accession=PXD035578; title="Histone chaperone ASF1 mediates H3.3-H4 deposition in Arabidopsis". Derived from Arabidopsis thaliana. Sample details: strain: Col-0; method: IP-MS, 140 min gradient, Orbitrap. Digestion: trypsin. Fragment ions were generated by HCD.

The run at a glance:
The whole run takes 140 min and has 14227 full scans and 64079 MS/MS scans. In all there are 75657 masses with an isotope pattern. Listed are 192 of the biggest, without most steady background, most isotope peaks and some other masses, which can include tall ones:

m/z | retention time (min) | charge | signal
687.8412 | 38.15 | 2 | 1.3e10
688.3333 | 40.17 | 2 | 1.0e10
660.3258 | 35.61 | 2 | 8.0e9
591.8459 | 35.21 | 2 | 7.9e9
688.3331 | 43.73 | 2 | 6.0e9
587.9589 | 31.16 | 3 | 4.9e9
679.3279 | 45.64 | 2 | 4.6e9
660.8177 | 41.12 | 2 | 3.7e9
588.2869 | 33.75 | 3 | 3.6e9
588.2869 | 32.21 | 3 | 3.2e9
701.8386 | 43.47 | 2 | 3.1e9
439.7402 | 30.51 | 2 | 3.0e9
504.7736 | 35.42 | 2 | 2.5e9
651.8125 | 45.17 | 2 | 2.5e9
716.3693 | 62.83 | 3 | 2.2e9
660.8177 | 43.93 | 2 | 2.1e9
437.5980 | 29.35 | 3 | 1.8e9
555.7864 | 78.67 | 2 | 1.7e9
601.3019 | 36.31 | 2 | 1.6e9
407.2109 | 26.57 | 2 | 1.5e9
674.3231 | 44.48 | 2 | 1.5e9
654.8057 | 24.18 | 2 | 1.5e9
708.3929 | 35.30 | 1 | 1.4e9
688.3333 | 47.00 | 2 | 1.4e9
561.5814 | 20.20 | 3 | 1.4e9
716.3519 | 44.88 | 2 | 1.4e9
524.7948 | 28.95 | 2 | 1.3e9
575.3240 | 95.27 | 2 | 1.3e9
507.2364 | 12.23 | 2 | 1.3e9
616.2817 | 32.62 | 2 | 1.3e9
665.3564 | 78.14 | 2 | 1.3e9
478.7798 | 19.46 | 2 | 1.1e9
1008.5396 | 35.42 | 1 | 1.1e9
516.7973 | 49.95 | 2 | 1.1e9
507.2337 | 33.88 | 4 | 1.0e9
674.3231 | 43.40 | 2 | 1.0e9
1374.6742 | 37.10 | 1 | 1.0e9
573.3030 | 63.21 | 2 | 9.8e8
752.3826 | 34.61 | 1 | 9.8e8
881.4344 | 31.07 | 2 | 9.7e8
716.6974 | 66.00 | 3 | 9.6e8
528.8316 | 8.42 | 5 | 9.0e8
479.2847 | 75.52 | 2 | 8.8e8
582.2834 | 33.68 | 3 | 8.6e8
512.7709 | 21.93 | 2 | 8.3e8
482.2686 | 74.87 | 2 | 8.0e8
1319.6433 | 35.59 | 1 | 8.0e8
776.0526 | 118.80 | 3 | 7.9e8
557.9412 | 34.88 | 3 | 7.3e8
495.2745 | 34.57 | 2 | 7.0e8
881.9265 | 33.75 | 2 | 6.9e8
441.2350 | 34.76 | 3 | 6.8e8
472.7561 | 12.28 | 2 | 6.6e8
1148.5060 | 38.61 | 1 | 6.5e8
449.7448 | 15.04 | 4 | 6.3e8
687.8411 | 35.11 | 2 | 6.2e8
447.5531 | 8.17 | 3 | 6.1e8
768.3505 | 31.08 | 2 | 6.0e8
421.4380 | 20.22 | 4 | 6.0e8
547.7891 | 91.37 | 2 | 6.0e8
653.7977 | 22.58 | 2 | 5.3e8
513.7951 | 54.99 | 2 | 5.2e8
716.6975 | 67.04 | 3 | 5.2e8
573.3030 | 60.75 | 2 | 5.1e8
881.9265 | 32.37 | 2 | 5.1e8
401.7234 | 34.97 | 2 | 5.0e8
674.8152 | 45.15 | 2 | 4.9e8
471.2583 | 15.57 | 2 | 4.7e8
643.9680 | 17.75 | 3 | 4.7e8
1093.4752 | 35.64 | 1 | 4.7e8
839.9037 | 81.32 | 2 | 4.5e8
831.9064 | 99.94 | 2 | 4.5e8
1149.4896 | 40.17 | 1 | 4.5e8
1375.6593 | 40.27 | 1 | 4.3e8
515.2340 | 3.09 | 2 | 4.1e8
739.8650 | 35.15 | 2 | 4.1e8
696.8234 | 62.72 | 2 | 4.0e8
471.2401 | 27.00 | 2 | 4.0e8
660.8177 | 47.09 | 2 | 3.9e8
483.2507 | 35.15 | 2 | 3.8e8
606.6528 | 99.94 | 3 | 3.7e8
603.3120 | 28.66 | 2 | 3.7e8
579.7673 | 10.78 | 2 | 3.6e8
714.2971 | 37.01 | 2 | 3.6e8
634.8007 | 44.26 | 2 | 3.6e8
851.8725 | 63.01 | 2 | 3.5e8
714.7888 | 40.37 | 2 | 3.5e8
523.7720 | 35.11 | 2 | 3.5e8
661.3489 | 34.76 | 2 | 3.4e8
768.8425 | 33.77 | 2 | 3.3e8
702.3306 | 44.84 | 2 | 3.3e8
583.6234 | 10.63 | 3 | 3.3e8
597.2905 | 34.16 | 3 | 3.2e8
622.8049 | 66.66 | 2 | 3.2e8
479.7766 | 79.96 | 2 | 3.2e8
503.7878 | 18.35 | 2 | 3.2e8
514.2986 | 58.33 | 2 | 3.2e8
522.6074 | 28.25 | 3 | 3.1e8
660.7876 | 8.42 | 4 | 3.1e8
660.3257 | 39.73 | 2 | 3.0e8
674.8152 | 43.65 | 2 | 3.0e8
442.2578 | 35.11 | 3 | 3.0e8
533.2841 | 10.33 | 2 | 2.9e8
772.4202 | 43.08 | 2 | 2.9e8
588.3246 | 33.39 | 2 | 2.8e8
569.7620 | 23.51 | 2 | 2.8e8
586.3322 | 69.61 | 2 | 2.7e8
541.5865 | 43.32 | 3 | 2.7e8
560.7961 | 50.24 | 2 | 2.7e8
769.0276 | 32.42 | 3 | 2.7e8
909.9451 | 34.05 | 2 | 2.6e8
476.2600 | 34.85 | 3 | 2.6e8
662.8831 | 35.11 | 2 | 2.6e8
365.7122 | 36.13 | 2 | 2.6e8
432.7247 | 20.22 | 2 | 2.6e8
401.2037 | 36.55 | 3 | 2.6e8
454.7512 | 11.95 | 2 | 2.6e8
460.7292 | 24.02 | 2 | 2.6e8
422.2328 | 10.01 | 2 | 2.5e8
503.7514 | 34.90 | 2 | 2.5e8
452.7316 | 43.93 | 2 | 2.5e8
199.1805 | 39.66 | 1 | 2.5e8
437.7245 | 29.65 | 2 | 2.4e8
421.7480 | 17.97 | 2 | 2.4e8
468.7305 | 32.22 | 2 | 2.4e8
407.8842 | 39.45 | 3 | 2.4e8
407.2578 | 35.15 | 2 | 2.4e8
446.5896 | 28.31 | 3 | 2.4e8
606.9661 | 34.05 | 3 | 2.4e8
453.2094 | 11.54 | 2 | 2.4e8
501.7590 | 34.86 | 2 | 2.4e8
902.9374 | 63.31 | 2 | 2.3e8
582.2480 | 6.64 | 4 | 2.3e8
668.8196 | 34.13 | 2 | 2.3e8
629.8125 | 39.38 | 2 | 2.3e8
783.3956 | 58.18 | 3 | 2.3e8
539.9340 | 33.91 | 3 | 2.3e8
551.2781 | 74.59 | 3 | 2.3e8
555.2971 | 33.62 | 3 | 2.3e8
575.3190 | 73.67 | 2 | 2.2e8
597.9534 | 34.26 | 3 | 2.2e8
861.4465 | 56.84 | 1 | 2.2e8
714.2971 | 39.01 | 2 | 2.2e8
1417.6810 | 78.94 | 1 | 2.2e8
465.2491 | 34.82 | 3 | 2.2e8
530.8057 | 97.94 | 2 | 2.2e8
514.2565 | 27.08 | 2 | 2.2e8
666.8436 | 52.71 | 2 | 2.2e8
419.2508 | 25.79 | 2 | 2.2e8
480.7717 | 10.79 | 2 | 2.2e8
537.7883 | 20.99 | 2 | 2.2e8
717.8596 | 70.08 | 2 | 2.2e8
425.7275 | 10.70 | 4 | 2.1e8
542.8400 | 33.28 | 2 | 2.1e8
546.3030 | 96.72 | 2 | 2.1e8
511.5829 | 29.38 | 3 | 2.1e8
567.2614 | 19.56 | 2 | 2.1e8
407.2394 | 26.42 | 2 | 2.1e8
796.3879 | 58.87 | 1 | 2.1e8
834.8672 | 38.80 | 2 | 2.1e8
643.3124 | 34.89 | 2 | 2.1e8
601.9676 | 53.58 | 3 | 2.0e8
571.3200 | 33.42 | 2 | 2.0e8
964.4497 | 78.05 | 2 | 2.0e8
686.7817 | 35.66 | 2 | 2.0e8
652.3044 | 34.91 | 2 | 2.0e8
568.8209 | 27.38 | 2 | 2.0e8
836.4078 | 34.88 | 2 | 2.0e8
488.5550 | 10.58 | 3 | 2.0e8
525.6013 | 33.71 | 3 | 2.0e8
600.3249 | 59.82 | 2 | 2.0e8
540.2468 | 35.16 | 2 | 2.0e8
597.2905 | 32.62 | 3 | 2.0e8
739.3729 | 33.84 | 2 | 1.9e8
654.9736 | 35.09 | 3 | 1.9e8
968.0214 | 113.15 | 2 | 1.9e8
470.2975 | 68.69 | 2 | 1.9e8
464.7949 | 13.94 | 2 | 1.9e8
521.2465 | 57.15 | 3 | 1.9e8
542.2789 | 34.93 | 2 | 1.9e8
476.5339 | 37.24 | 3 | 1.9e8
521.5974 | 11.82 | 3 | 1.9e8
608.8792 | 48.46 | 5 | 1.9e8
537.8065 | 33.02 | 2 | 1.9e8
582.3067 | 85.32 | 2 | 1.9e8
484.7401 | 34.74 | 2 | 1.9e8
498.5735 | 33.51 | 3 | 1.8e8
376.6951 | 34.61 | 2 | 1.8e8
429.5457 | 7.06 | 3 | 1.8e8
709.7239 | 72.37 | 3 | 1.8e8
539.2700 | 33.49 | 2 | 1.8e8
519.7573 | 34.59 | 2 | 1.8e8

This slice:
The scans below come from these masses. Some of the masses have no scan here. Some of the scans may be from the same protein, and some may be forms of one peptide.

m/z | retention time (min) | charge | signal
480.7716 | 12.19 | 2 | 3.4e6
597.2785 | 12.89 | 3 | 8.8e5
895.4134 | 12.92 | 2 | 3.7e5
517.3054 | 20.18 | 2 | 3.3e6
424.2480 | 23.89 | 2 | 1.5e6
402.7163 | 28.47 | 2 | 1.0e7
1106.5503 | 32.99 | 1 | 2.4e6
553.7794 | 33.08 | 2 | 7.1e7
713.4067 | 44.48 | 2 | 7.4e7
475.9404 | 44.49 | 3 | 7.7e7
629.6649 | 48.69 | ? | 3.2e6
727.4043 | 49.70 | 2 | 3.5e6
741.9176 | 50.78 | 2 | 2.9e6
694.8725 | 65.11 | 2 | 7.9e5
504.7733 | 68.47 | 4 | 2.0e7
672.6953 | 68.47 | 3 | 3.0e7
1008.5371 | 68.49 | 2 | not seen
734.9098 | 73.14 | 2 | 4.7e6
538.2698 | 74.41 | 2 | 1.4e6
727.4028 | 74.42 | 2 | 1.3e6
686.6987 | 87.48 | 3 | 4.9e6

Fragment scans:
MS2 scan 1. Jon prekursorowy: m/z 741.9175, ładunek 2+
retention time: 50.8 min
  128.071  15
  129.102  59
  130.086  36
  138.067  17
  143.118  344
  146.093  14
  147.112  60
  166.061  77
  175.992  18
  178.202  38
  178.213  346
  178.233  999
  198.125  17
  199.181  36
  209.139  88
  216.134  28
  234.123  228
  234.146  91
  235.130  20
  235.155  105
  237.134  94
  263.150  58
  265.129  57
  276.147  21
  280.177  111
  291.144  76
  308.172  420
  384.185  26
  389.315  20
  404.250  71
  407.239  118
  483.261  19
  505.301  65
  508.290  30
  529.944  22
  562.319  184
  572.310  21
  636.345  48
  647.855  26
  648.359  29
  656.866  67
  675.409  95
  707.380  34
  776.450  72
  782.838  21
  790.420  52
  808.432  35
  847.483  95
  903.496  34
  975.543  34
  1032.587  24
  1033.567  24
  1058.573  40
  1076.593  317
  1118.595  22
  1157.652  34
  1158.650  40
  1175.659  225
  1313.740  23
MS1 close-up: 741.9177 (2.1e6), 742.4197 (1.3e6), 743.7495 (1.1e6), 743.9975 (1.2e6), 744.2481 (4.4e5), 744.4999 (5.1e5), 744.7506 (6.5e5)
Candidates, best first:
* [+57.0215]-IHVTQATLGTGLSK - 70%
* IH[+57.0215]VTQATLGTGLSK - 10%
Positional isomers that this scan does not fully resolve.
Identified fragments, assuming the first:
y(1)-H2O: 129.10
y(1)-NH3: 130.09
a(1): 143.12
y(1): 147.11
int HV-CO: 209.14
y(2)-H2O: 216.13
y(2): 234.15
int HV: 237.13
a(2): 280.18
b(2): 308.17
y(4): 404.25
b(3): 407.24
y(5): 505.30
b(4): 508.29
y(6): 562.32
b(5): 636.35
y(13)-H2O(2+): 647.86
y(13)-NH3(2+): 648.36
y(13)(2+): 656.87
y(7): 675.41
b(6): 707.38
y(8): 776.45
b(7)-H2O: 790.42
b(7): 808.43
y(9): 847.48
b(8)-H2O: 903.50
y(10): 975.54
y(11)-H2O: 1058.57
y(11): 1076.59
b(11)-H2O: 1118.60
y(12)-H2O: 1157.65
y(12)-NH3: 1158.65
y(12): 1175.66

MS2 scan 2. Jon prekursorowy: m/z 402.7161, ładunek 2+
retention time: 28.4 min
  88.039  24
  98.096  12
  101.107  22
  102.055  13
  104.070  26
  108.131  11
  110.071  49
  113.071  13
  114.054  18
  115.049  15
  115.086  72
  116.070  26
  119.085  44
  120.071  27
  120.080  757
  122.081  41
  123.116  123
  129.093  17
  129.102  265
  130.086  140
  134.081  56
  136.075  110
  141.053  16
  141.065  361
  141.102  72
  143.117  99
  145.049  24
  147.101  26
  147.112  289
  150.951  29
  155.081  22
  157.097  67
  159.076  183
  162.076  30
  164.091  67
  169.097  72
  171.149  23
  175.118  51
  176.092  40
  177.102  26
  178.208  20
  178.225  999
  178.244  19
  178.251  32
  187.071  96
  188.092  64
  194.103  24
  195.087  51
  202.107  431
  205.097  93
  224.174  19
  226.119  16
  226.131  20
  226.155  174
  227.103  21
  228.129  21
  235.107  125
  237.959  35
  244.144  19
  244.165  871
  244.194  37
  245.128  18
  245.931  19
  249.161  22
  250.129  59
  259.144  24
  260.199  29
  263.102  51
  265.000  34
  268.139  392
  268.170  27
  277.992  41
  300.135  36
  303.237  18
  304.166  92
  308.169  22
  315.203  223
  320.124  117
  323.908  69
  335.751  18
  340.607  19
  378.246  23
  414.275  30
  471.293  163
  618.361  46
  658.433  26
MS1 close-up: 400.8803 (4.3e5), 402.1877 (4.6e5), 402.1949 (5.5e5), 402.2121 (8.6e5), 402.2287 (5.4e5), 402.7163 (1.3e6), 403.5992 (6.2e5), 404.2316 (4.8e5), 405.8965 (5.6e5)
Candidates, best first:
* ADFGVAPK - 99%
Identified fragments:
Imm-D: 88.04
Imm-K: 101.11
Imm-F: 120.08
y(1)-H2O: 129.10
y(1)-NH3: 130.09
y(1): 147.11
a(2): 159.08
b(2): 187.07
y(2)-H2O: 226.16
y(2): 244.17
int FGV: 304.17
y(3): 315.20
int DFG: 320.12
y(4): 414.28
y(5): 471.29
y(6): 618.36

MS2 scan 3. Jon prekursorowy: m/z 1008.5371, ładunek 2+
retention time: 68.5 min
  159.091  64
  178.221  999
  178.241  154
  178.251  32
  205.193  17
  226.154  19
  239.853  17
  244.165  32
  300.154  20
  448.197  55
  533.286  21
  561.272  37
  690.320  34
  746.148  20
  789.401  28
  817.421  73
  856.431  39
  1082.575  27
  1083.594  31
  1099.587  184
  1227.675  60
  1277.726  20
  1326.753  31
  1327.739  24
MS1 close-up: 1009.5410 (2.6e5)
Candidates, best first:
* GFWGLEVKPGKPQAYNPK - 90%
Identified fragments:
Imm-W: 159.09
y(2)-H2O: 226.15
y(2): 244.17
int GLE: 300.15
b(4): 448.20
a(5): 533.29
b(5): 561.27
b(6): 690.32
b(7): 789.40
y(7): 817.42
y(10)-NH3: 1082.58
y(10): 1099.59
y(11): 1227.68
y(12): 1326.75

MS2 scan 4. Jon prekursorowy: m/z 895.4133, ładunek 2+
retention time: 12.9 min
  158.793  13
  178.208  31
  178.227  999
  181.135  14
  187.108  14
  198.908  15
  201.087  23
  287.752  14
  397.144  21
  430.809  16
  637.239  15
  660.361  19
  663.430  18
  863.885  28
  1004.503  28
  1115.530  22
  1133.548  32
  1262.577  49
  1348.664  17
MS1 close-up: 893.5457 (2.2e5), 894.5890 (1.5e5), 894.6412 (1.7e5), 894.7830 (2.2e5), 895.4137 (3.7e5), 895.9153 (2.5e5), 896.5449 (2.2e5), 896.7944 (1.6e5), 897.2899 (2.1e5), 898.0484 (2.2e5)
Candidates, best first:
* ENNGLEESQEAGQEKK - 90%
Identified fragments:
b(4)-H2O: 397.14
y(6): 660.36
y(9): 1004.50
y(10)-H2O: 1115.53
y(10): 1133.55
y(11): 1262.58

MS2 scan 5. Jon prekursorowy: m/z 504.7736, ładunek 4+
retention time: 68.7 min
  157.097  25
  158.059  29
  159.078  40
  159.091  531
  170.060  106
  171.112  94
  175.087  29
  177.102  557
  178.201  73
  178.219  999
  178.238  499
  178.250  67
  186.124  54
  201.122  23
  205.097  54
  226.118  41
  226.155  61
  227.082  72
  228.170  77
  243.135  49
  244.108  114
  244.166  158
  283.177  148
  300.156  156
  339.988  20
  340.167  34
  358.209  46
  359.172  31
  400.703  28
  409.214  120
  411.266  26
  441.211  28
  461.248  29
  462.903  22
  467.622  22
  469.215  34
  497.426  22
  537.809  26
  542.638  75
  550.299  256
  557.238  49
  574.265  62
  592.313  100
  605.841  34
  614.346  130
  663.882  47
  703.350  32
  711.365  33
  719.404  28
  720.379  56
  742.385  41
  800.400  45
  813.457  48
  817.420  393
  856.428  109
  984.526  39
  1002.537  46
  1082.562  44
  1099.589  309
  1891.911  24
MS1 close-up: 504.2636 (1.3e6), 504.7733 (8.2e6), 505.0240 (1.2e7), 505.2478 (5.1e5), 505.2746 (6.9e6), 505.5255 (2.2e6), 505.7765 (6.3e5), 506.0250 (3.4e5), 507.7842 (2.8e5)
Same neutral mass as scan 3, at another charge and at about the same time. Recurring here: that scan's y(2), y(7) and y(10).
Candidates, best first:
* GFWGLEVKPGKPQAYNPK - 99%
Identified fragments:
Imm-W: 159.09
int GL: 171.11
a(2): 177.10
int GK: 186.12
b(2): 205.10
int PQ: 226.12
y(2)-H2O: 226.16
int VK: 228.17
int LE: 243.14
int WG: 244.11
y(2): 244.17
int KPG: 283.18
int GLE: 300.16
y(3): 358.21
y(7)-NH3(2+): 400.70
y(7)(2+): 409.21
y(15)(3+): 542.64
y(10)(2+): 550.30
int PQAYN: 574.27
y(5): 592.31
y(11)(2+): 614.35
y(12)(2+): 663.88
y(13)-H2O(2+): 719.40
y(7)-NH3: 800.40
y(15)(2+): 813.46
y(7): 817.42
y(9): 1002.54
y(10)-NH3: 1082.56
y(10): 1099.59

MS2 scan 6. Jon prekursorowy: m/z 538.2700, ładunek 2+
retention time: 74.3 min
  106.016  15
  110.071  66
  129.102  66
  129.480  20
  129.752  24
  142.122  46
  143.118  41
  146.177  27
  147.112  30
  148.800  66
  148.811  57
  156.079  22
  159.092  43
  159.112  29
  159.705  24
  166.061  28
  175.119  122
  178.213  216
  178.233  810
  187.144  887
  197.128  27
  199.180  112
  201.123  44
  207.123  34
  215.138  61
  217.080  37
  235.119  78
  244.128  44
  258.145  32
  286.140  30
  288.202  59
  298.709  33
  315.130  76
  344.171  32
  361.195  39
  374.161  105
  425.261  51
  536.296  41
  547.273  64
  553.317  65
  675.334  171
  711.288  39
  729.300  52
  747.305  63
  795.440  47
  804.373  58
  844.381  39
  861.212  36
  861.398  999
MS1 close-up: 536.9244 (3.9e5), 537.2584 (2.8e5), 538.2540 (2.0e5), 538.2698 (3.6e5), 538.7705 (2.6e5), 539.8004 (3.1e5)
Candidates, best first:
* TIGEQWWR - 99%
Identified fragments:
Imm-W: 159.09
y(1): 175.12
a(2): 187.14
b(2)-H2O: 197.13
b(2): 215.14
int GEQ: 315.13
y(2)-NH3: 344.17
y(2): 361.20
y(3): 547.27
y(4): 675.33
y(5): 804.37
y(6)-NH3: 844.38
y(6): 861.40

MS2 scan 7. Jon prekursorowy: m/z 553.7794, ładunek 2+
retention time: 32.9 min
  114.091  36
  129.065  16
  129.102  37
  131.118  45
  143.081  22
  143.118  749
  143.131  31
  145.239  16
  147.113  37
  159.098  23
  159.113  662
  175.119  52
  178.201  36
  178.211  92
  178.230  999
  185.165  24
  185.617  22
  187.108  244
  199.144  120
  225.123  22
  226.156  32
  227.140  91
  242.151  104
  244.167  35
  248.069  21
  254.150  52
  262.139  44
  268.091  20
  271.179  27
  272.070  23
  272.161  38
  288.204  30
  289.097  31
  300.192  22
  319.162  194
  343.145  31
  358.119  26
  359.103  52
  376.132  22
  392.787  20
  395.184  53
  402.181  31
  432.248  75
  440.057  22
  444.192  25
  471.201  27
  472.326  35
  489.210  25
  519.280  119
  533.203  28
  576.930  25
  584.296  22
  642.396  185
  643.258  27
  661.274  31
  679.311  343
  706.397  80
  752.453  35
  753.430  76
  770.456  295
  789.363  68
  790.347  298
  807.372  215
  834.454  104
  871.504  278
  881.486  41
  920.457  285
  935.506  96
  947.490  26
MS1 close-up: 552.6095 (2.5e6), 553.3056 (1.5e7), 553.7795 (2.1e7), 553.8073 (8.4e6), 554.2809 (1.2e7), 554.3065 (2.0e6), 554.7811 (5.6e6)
Candidates, best first:
* SVIQC[+57.0215]SIGDK - 99%
Identified fragments:
y(1)-H2O: 129.10
y(1): 147.11
a(2): 159.11
b(2): 187.11
y(2): 262.14
b(3): 300.19
y(3): 319.16
int QC[+57.0215]S-H2O: 358.12
int QC[+57.0215]S: 376.13
y(7)-H2O(2+): 395.18
int IQC[+57.0215]: 402.18
y(4): 432.25
y(5): 519.28
y(6): 679.31
y(7)-H2O: 789.36
y(7)-NH3: 790.35
y(7): 807.37
y(8): 920.46

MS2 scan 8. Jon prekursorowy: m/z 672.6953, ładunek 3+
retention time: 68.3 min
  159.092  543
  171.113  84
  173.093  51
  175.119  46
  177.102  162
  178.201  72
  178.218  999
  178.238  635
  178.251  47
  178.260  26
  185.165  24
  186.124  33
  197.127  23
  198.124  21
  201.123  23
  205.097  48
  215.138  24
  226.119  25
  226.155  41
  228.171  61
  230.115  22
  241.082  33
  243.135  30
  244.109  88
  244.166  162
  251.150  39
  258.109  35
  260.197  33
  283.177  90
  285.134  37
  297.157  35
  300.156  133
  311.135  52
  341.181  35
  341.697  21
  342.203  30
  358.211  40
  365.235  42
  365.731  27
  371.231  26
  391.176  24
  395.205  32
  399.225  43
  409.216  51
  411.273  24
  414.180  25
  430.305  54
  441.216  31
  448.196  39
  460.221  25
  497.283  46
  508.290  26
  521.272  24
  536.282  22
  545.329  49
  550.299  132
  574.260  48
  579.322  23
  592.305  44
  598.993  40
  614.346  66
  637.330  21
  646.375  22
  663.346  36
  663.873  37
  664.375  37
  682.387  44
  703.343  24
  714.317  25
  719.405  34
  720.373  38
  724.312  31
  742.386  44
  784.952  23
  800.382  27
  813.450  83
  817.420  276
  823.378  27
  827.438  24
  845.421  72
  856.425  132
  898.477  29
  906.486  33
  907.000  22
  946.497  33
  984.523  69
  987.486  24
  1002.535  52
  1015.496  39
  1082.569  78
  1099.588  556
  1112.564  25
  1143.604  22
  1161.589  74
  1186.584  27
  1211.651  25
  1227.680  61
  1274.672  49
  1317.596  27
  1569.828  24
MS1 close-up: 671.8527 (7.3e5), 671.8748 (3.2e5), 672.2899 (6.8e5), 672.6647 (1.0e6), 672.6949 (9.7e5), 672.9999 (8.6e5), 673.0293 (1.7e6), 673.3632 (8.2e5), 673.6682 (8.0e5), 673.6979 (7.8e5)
Same neutral mass as scan 5, in a different charge state and at about the same time. The peaks in common include that scan's y(7), y(7)(2+), y(9), y(10), y(10)(2+), y(11)(2+), y(12)(2+) and y(15)(2+).
Candidates, best first:
* GFWGLEVKPGKPQAYNPK - 99%
Identified fragments:
Imm-W: 159.09
a(2): 177.10
b(2): 205.10
y(2)-H2O: 226.16
y(2): 244.17
int KPG: 283.18
int PQA: 297.16
int GLE: 300.16
y(3)-NH3: 341.18
int LEV: 342.20
y(3): 358.21
b(3): 391.18
int GLEV: 399.23
y(7)(2+): 409.22
int KPGK: 411.27
b(4): 448.20
int PQAY: 460.22
int PGKPQ: 508.29
y(4): 521.27
b(10)(2+): 536.28
y(10)(2+): 550.30
int PQAYN: 574.26
int PGKPQA: 579.32
y(5): 592.31
y(11)(2+): 614.35
y(12)(2+): 663.87
y(12)(2+) 13C: 664.38
y(6)-NH3: 703.34
y(13)-H2O(2+): 719.41
y(6): 720.37
y(14)(2+): 784.95
y(7)-NH3: 800.38
y(15)(2+): 813.45
y(7): 817.42
y(16)(2+): 906.49
y(9): 1002.54
y(10)-NH3: 1082.57
y(10): 1099.59
y(11): 1227.68

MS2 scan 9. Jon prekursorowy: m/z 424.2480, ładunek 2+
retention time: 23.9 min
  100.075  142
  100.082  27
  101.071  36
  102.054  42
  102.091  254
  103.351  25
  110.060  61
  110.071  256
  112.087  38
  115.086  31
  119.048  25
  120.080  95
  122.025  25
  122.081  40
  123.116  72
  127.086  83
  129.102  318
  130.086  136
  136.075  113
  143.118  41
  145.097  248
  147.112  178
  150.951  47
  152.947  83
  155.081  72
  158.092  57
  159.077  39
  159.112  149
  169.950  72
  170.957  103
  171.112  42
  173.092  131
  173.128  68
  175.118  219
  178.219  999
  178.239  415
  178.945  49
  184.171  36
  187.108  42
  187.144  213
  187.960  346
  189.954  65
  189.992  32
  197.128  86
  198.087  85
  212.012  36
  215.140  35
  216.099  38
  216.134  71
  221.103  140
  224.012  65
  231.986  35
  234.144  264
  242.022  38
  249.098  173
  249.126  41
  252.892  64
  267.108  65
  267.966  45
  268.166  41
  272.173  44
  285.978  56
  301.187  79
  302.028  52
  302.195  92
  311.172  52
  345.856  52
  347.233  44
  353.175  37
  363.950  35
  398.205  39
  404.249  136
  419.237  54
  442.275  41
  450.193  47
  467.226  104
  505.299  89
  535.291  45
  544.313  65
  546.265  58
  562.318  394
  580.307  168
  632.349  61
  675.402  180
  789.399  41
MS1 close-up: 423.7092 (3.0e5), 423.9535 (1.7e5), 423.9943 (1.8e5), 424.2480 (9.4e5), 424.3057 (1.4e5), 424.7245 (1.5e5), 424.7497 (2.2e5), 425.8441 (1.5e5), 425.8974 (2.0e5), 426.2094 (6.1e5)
Candidates, best first:
* ATLGTGLSK - 99%
Identified fragments:
y(1)-H2O: 129.10
y(1)-NH3: 130.09
a(2): 145.10
y(1): 147.11
b(2)-H2O: 155.08
b(2): 173.09
int GTG-H2O: 198.09
int GTG: 216.10
y(2)-H2O: 216.13
y(2): 234.14
b(3)-H2O: 268.17
y(4): 404.25
y(5): 505.30
y(6): 562.32
y(7): 675.40

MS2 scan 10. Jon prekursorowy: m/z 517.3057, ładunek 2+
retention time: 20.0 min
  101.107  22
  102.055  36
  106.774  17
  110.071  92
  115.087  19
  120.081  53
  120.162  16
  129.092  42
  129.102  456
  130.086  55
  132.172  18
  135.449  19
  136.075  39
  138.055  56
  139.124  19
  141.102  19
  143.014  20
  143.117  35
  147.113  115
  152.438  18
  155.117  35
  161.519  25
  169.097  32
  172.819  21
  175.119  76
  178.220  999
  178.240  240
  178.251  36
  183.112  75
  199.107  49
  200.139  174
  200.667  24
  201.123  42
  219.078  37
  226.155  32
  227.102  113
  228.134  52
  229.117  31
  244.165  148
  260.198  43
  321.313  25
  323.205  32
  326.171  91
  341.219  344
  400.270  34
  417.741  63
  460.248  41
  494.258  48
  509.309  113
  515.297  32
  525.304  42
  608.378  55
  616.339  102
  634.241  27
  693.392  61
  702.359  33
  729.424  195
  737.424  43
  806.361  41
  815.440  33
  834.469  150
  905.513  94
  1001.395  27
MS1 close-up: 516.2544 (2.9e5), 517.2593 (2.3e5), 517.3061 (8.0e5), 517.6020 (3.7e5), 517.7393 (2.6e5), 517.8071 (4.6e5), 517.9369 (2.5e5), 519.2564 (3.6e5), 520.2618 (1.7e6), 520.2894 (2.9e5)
Candidates, best first:
* KAPEVPAPPK - 99%
Identified fragments:
a(1): 101.11
Imm-E: 102.06
y(1)-H2O: 129.10
y(1)-NH3: 130.09
y(1): 147.11
b(2)-NH3: 183.11
b(2): 200.14
y(2)-H2O: 226.16
y(2): 244.17
int PEV: 326.17
y(3): 341.22
y(8)(2+): 417.74
int PEVPA: 494.26
y(5): 509.31
b(5): 525.30
y(6): 608.38
b(7): 693.39
y(7): 737.42
y(8): 834.47
y(9): 905.51

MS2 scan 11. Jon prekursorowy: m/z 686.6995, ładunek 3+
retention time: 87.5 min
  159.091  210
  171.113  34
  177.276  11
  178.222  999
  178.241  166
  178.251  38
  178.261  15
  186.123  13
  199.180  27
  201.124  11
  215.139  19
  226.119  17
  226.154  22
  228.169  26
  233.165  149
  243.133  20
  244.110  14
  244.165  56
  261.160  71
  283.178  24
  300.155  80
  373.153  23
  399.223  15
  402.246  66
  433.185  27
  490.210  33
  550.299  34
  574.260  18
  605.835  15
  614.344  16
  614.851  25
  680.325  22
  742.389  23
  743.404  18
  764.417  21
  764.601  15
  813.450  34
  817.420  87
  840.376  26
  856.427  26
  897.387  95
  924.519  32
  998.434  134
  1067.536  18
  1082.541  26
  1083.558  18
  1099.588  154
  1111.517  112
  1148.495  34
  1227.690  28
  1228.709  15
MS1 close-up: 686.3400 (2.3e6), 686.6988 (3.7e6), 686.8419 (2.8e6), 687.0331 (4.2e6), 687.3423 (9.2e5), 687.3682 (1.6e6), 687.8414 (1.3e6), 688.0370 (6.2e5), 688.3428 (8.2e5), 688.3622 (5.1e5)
Against scan 5, this peptide measures about 42.01 Da heavier. Recurring here: that scan's y(2), y(7), y(10), y(10)(2+), y(11)(2+) and y(15)(2+).
Candidates, best first:
* [+42.0106]-GFWGLEVKPGKPQAYNPK - 90%
Identified fragments:
Imm-W: 159.09
y(2)-H2O: 226.15
y(2): 244.17
int KPG: 283.18
int GLE: 300.16
int GLEV: 399.22
b(3): 433.19
b(4): 490.21
y(10)(2+): 550.30
int PQAYN: 574.26
y(11)-NH3(2+): 605.84
y(11)(2+): 614.34
y(15)(2+): 813.45
y(7): 817.42
y(10): 1099.59
y(11): 1227.69
Likely co-fragmented peptide: FILTGC[+57.0215]YDGLGR/2 at m/z 686.34, with b(2) 261.16, y(4) 402.25, y(8) 897.39, y(9) 998.43, y(10) 1111.52

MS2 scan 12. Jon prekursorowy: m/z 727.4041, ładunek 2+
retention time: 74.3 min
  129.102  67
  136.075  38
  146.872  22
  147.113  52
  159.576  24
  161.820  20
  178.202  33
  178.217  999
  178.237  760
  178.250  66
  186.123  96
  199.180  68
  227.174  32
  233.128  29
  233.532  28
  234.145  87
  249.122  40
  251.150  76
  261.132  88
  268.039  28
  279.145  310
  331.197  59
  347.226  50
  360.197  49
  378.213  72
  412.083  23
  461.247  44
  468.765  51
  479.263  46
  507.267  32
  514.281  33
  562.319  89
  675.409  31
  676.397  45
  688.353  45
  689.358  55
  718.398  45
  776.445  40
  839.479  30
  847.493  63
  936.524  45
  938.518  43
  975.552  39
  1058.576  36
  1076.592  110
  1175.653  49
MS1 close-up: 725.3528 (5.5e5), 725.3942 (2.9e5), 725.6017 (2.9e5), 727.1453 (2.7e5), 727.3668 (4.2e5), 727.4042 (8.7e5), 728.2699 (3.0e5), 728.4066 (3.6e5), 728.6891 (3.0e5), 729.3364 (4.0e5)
Against scan 9, this peptide measures about 606.31 Da heavier. The peaks in common include scan 9's y(1), y(2), y(6) and y(7).
Candidates, best first:
* [+27.9949]-IHVTQATLGTGLSK - 90%
Identified fragments:
y(1)-H2O: 129.10
y(1): 147.11
y(2): 234.15
a(2): 251.15
b(2)-H2O: 261.13
b(2): 279.15
y(3): 347.23
b(3)-H2O: 360.20
b(3): 378.21
b(4)-H2O: 461.25
b(4): 479.26
y(6): 562.32
y(7): 675.41
parent-H2O(2+): 718.40
y(8): 776.45
y(9): 847.49
y(10): 975.55
y(11)-H2O: 1058.58
y(11): 1076.59
y(12): 1175.65

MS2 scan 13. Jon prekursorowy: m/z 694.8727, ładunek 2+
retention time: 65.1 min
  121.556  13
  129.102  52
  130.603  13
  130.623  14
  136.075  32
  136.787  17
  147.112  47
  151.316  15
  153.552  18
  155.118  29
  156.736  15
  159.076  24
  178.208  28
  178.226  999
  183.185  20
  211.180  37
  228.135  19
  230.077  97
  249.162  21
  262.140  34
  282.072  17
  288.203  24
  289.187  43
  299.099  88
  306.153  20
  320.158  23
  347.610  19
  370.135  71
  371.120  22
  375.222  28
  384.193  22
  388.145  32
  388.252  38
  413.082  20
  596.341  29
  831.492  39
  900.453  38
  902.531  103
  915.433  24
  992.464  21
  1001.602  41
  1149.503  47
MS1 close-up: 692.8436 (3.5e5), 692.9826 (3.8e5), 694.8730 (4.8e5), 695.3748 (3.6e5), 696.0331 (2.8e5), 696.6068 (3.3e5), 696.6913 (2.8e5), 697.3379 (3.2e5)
Candidates, best first:
* NDSAVASAATLVAAK - 99%
Identified fragments:
y(1)-H2O: 129.10
y(1): 147.11
b(2): 230.08
y(3): 289.19
b(3)-H2O: 299.10
b(4)-H2O: 370.14
b(4)-NH3: 371.12
b(4): 388.15
y(4): 388.25
y(9): 831.49
y(10): 902.53
y(11): 1001.60

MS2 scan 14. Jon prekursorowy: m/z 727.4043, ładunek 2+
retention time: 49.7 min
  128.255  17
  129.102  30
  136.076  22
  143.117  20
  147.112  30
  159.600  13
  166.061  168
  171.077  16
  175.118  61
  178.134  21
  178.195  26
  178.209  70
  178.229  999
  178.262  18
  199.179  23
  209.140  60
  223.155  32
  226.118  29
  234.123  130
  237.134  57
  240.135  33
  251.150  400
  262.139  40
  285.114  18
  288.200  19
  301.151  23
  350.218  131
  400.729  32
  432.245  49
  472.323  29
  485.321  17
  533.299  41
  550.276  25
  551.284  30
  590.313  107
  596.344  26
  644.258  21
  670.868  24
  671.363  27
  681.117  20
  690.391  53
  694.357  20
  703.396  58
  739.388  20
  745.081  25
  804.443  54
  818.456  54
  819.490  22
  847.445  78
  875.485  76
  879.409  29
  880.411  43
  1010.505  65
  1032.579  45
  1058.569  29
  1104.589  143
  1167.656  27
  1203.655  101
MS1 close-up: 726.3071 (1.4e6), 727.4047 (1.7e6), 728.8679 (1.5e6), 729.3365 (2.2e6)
Candidates, best first:
* IHVTQATLGTGLS[+27.9949]K - 90%
Identified fragments:
y(1)-H2O: 129.10
y(1): 147.11
a(2): 223.16
b(2): 251.15
y(2): 262.14
int TQA: 301.15
b(3): 350.22
y(4): 432.25
y(5): 533.30
y(6): 590.31
y(13)(2+): 670.87
y(13)(2+) 13C: 671.36
y(7): 703.40
y(8): 804.44
y(9): 875.49
y(11): 1104.59
y(12): 1203.66

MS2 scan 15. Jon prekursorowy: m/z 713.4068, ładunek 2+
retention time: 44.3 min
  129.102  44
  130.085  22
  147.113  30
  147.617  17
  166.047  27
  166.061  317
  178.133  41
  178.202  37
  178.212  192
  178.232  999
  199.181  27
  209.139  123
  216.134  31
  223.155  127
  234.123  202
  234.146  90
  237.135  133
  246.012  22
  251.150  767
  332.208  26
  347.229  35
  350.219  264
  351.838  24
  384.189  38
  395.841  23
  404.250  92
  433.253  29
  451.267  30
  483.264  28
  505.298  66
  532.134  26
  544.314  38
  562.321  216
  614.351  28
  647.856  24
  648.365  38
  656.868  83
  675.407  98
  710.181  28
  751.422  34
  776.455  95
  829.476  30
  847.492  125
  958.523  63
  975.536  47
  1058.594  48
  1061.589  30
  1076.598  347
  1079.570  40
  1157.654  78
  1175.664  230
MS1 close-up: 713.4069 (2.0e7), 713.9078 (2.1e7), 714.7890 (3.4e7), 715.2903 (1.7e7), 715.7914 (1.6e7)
Relative to scan 12, this peptide measures about 27.99 Da lighter. The peaks in common include scan 12's y(3), y(6), y(7), y(8), y(9), y(10), y(11) and y(12). Shifted by that mass: that scan's b(2) to 251.15, b(3) to 350.22, b(4) to 451.27.
Candidates, best first:
* IHVTQATLGTGLSK - 99%
Identified fragments:
y(1)-H2O: 129.10
y(1)-NH3: 130.09
y(1): 147.11
int HV-CO: 209.14
y(2)-H2O: 216.13
a(2): 223.16
y(2): 234.15
int HV: 237.14
b(2): 251.15
b(3)-H2O: 332.21
y(3): 347.23
b(3): 350.22
y(4): 404.25
b(4)-H2O: 433.25
b(4): 451.27
y(5): 505.30
y(6)-H2O: 544.31
y(6): 562.32
y(13)-H2O(2+): 647.86
y(13)(2+): 656.87
y(7): 675.41
b(7): 751.42
y(8): 776.46
y(9)-H2O: 829.48
y(9): 847.49
y(10)-NH3: 958.52
y(10): 975.54
y(11)-H2O: 1058.59
b(11)-H2O: 1061.59
y(11): 1076.60
b(11): 1079.57
y(12)-H2O: 1157.65
y(12): 1175.66

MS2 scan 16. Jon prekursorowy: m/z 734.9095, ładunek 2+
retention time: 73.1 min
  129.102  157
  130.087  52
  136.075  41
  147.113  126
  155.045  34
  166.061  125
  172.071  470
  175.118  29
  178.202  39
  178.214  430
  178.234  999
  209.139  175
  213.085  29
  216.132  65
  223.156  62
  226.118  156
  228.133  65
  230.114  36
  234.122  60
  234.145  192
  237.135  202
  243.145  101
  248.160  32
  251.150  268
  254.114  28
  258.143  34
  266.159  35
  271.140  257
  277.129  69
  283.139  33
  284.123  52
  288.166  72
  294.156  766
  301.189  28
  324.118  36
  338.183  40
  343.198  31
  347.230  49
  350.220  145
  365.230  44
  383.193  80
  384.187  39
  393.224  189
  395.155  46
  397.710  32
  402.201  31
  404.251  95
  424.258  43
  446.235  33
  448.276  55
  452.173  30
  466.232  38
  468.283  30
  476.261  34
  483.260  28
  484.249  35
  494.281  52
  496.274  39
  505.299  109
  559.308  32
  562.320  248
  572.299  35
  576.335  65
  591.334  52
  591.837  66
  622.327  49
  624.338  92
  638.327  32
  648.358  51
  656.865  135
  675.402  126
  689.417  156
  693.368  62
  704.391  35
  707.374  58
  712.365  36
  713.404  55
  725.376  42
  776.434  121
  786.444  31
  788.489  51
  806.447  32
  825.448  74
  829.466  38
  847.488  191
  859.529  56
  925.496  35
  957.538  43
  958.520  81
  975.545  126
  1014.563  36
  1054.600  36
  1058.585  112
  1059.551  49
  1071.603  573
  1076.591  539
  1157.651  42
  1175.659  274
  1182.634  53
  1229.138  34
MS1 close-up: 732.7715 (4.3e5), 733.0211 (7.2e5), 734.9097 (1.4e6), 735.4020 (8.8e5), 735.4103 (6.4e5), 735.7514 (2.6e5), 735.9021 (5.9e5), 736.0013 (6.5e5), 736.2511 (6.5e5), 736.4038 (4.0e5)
Against scan 15, the neutral mass is about 43.01 Da heavier. Shared peaks include that scan's y(5), y(6), y(7), y(9), y(10), y(11), y(12) and y(13)(2+). Shifted by that mass: that scan's b(2) to 294.16, b(3) to 393.22.
Candidates, best first:
* [+43.0058]-IHVTQATLGTGLSK - 90%
Identified fragments:
a(1): 129.10
y(1)-NH3: 130.09
y(1): 147.11
y(2)-H2O: 216.13
y(2): 234.15
int GLS: 258.14
a(2): 266.16
b(2): 294.16
int HVT: 338.18
int ATLG: 343.20
y(3): 347.23
a(3): 365.23
b(3): 393.22
b(7)(2+): 397.71
int TQAT: 402.20
y(4): 404.25
b(4)-H2O: 476.26
y(5): 505.30
y(6): 562.32
b(5): 622.33
y(13)-NH3(2+): 648.36
y(13)(2+): 656.87
y(7): 675.40
b(6): 693.37
y(9): 847.49
y(10)-H2O: 957.54
y(10)-NH3: 958.52
y(10): 975.55
y(11)-H2O: 1058.59
y(11): 1076.59
y(12)-H2O: 1157.65
y(12): 1175.66

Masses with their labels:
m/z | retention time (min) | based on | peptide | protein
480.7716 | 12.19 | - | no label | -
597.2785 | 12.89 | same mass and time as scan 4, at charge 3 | ENNGLEESQEAGQEKK | Expressed protein (Q9SL96)
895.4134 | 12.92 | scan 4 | ENNGLEESQEAGQEKK | Expressed protein (Q9SL96)
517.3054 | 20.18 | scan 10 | KAPEVPAPPK | Expressed protein (Q9SL96)
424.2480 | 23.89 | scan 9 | ATLGTGLSK | FKBP53
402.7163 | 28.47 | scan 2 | ADFGVAPK | Expressed protein (Q9SL96)
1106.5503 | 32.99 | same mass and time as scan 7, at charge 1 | SVIQC[+57.0215]SIGDK | FKBP53
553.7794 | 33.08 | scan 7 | SVIQC[+57.0215]SIGDK | FKBP53
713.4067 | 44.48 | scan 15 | IHVTQATLGTGLSK | FKBP53
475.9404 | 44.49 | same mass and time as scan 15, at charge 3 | IHVTQATLGTGLSK | FKBP53
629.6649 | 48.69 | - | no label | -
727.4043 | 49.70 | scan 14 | IHVTQATLGTGLS[+27.9949]K | FKBP53
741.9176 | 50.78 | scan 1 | [+57.0215]-IHVTQATLGTGLSK (uncertain) | FKBP53, if the peptide is right
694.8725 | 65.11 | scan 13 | NDSAVASAATLVAAK | FL1
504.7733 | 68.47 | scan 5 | GFWGLEVKPGKPQAYNPK | FKBP53
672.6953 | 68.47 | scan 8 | GFWGLEVKPGKPQAYNPK | FKBP53
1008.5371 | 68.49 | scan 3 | GFWGLEVKPGKPQAYNPK | FKBP53
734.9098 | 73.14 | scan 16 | [+43.0058]-IHVTQATLGTGLSK | FKBP53
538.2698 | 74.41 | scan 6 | TIGEQWWR | FL1
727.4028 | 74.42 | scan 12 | [+27.9949]-IHVTQATLGTGLSK | FKBP53
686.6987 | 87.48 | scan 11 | [+42.0106]-GFWGLEVKPGKPQAYNPK | FKBP53

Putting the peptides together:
- Scans 2, 4 and 10: 3 peptides of Expressed protein (At2g25670, Q9SL96). These scans cover residues 143-152 and 176-199 of its 318 residues.
- Scans 3, 5, 7, 8, 9, 11, 12, 14, 15 and 16: 4 peptides of Peptidyl-prolyl cis-trans isomerase FKBP53 (FKBP53, Q93ZG9). These scans cover residues 2-19, 25-38 and 41-50 of its 477 residues. Scan 1 may belong here too.
- Scans 6 and 13: 2 peptides of At5g43870 (FL1, Q9LKC2). These scans cover residues 7-14 and 225-239 of its 453 residues.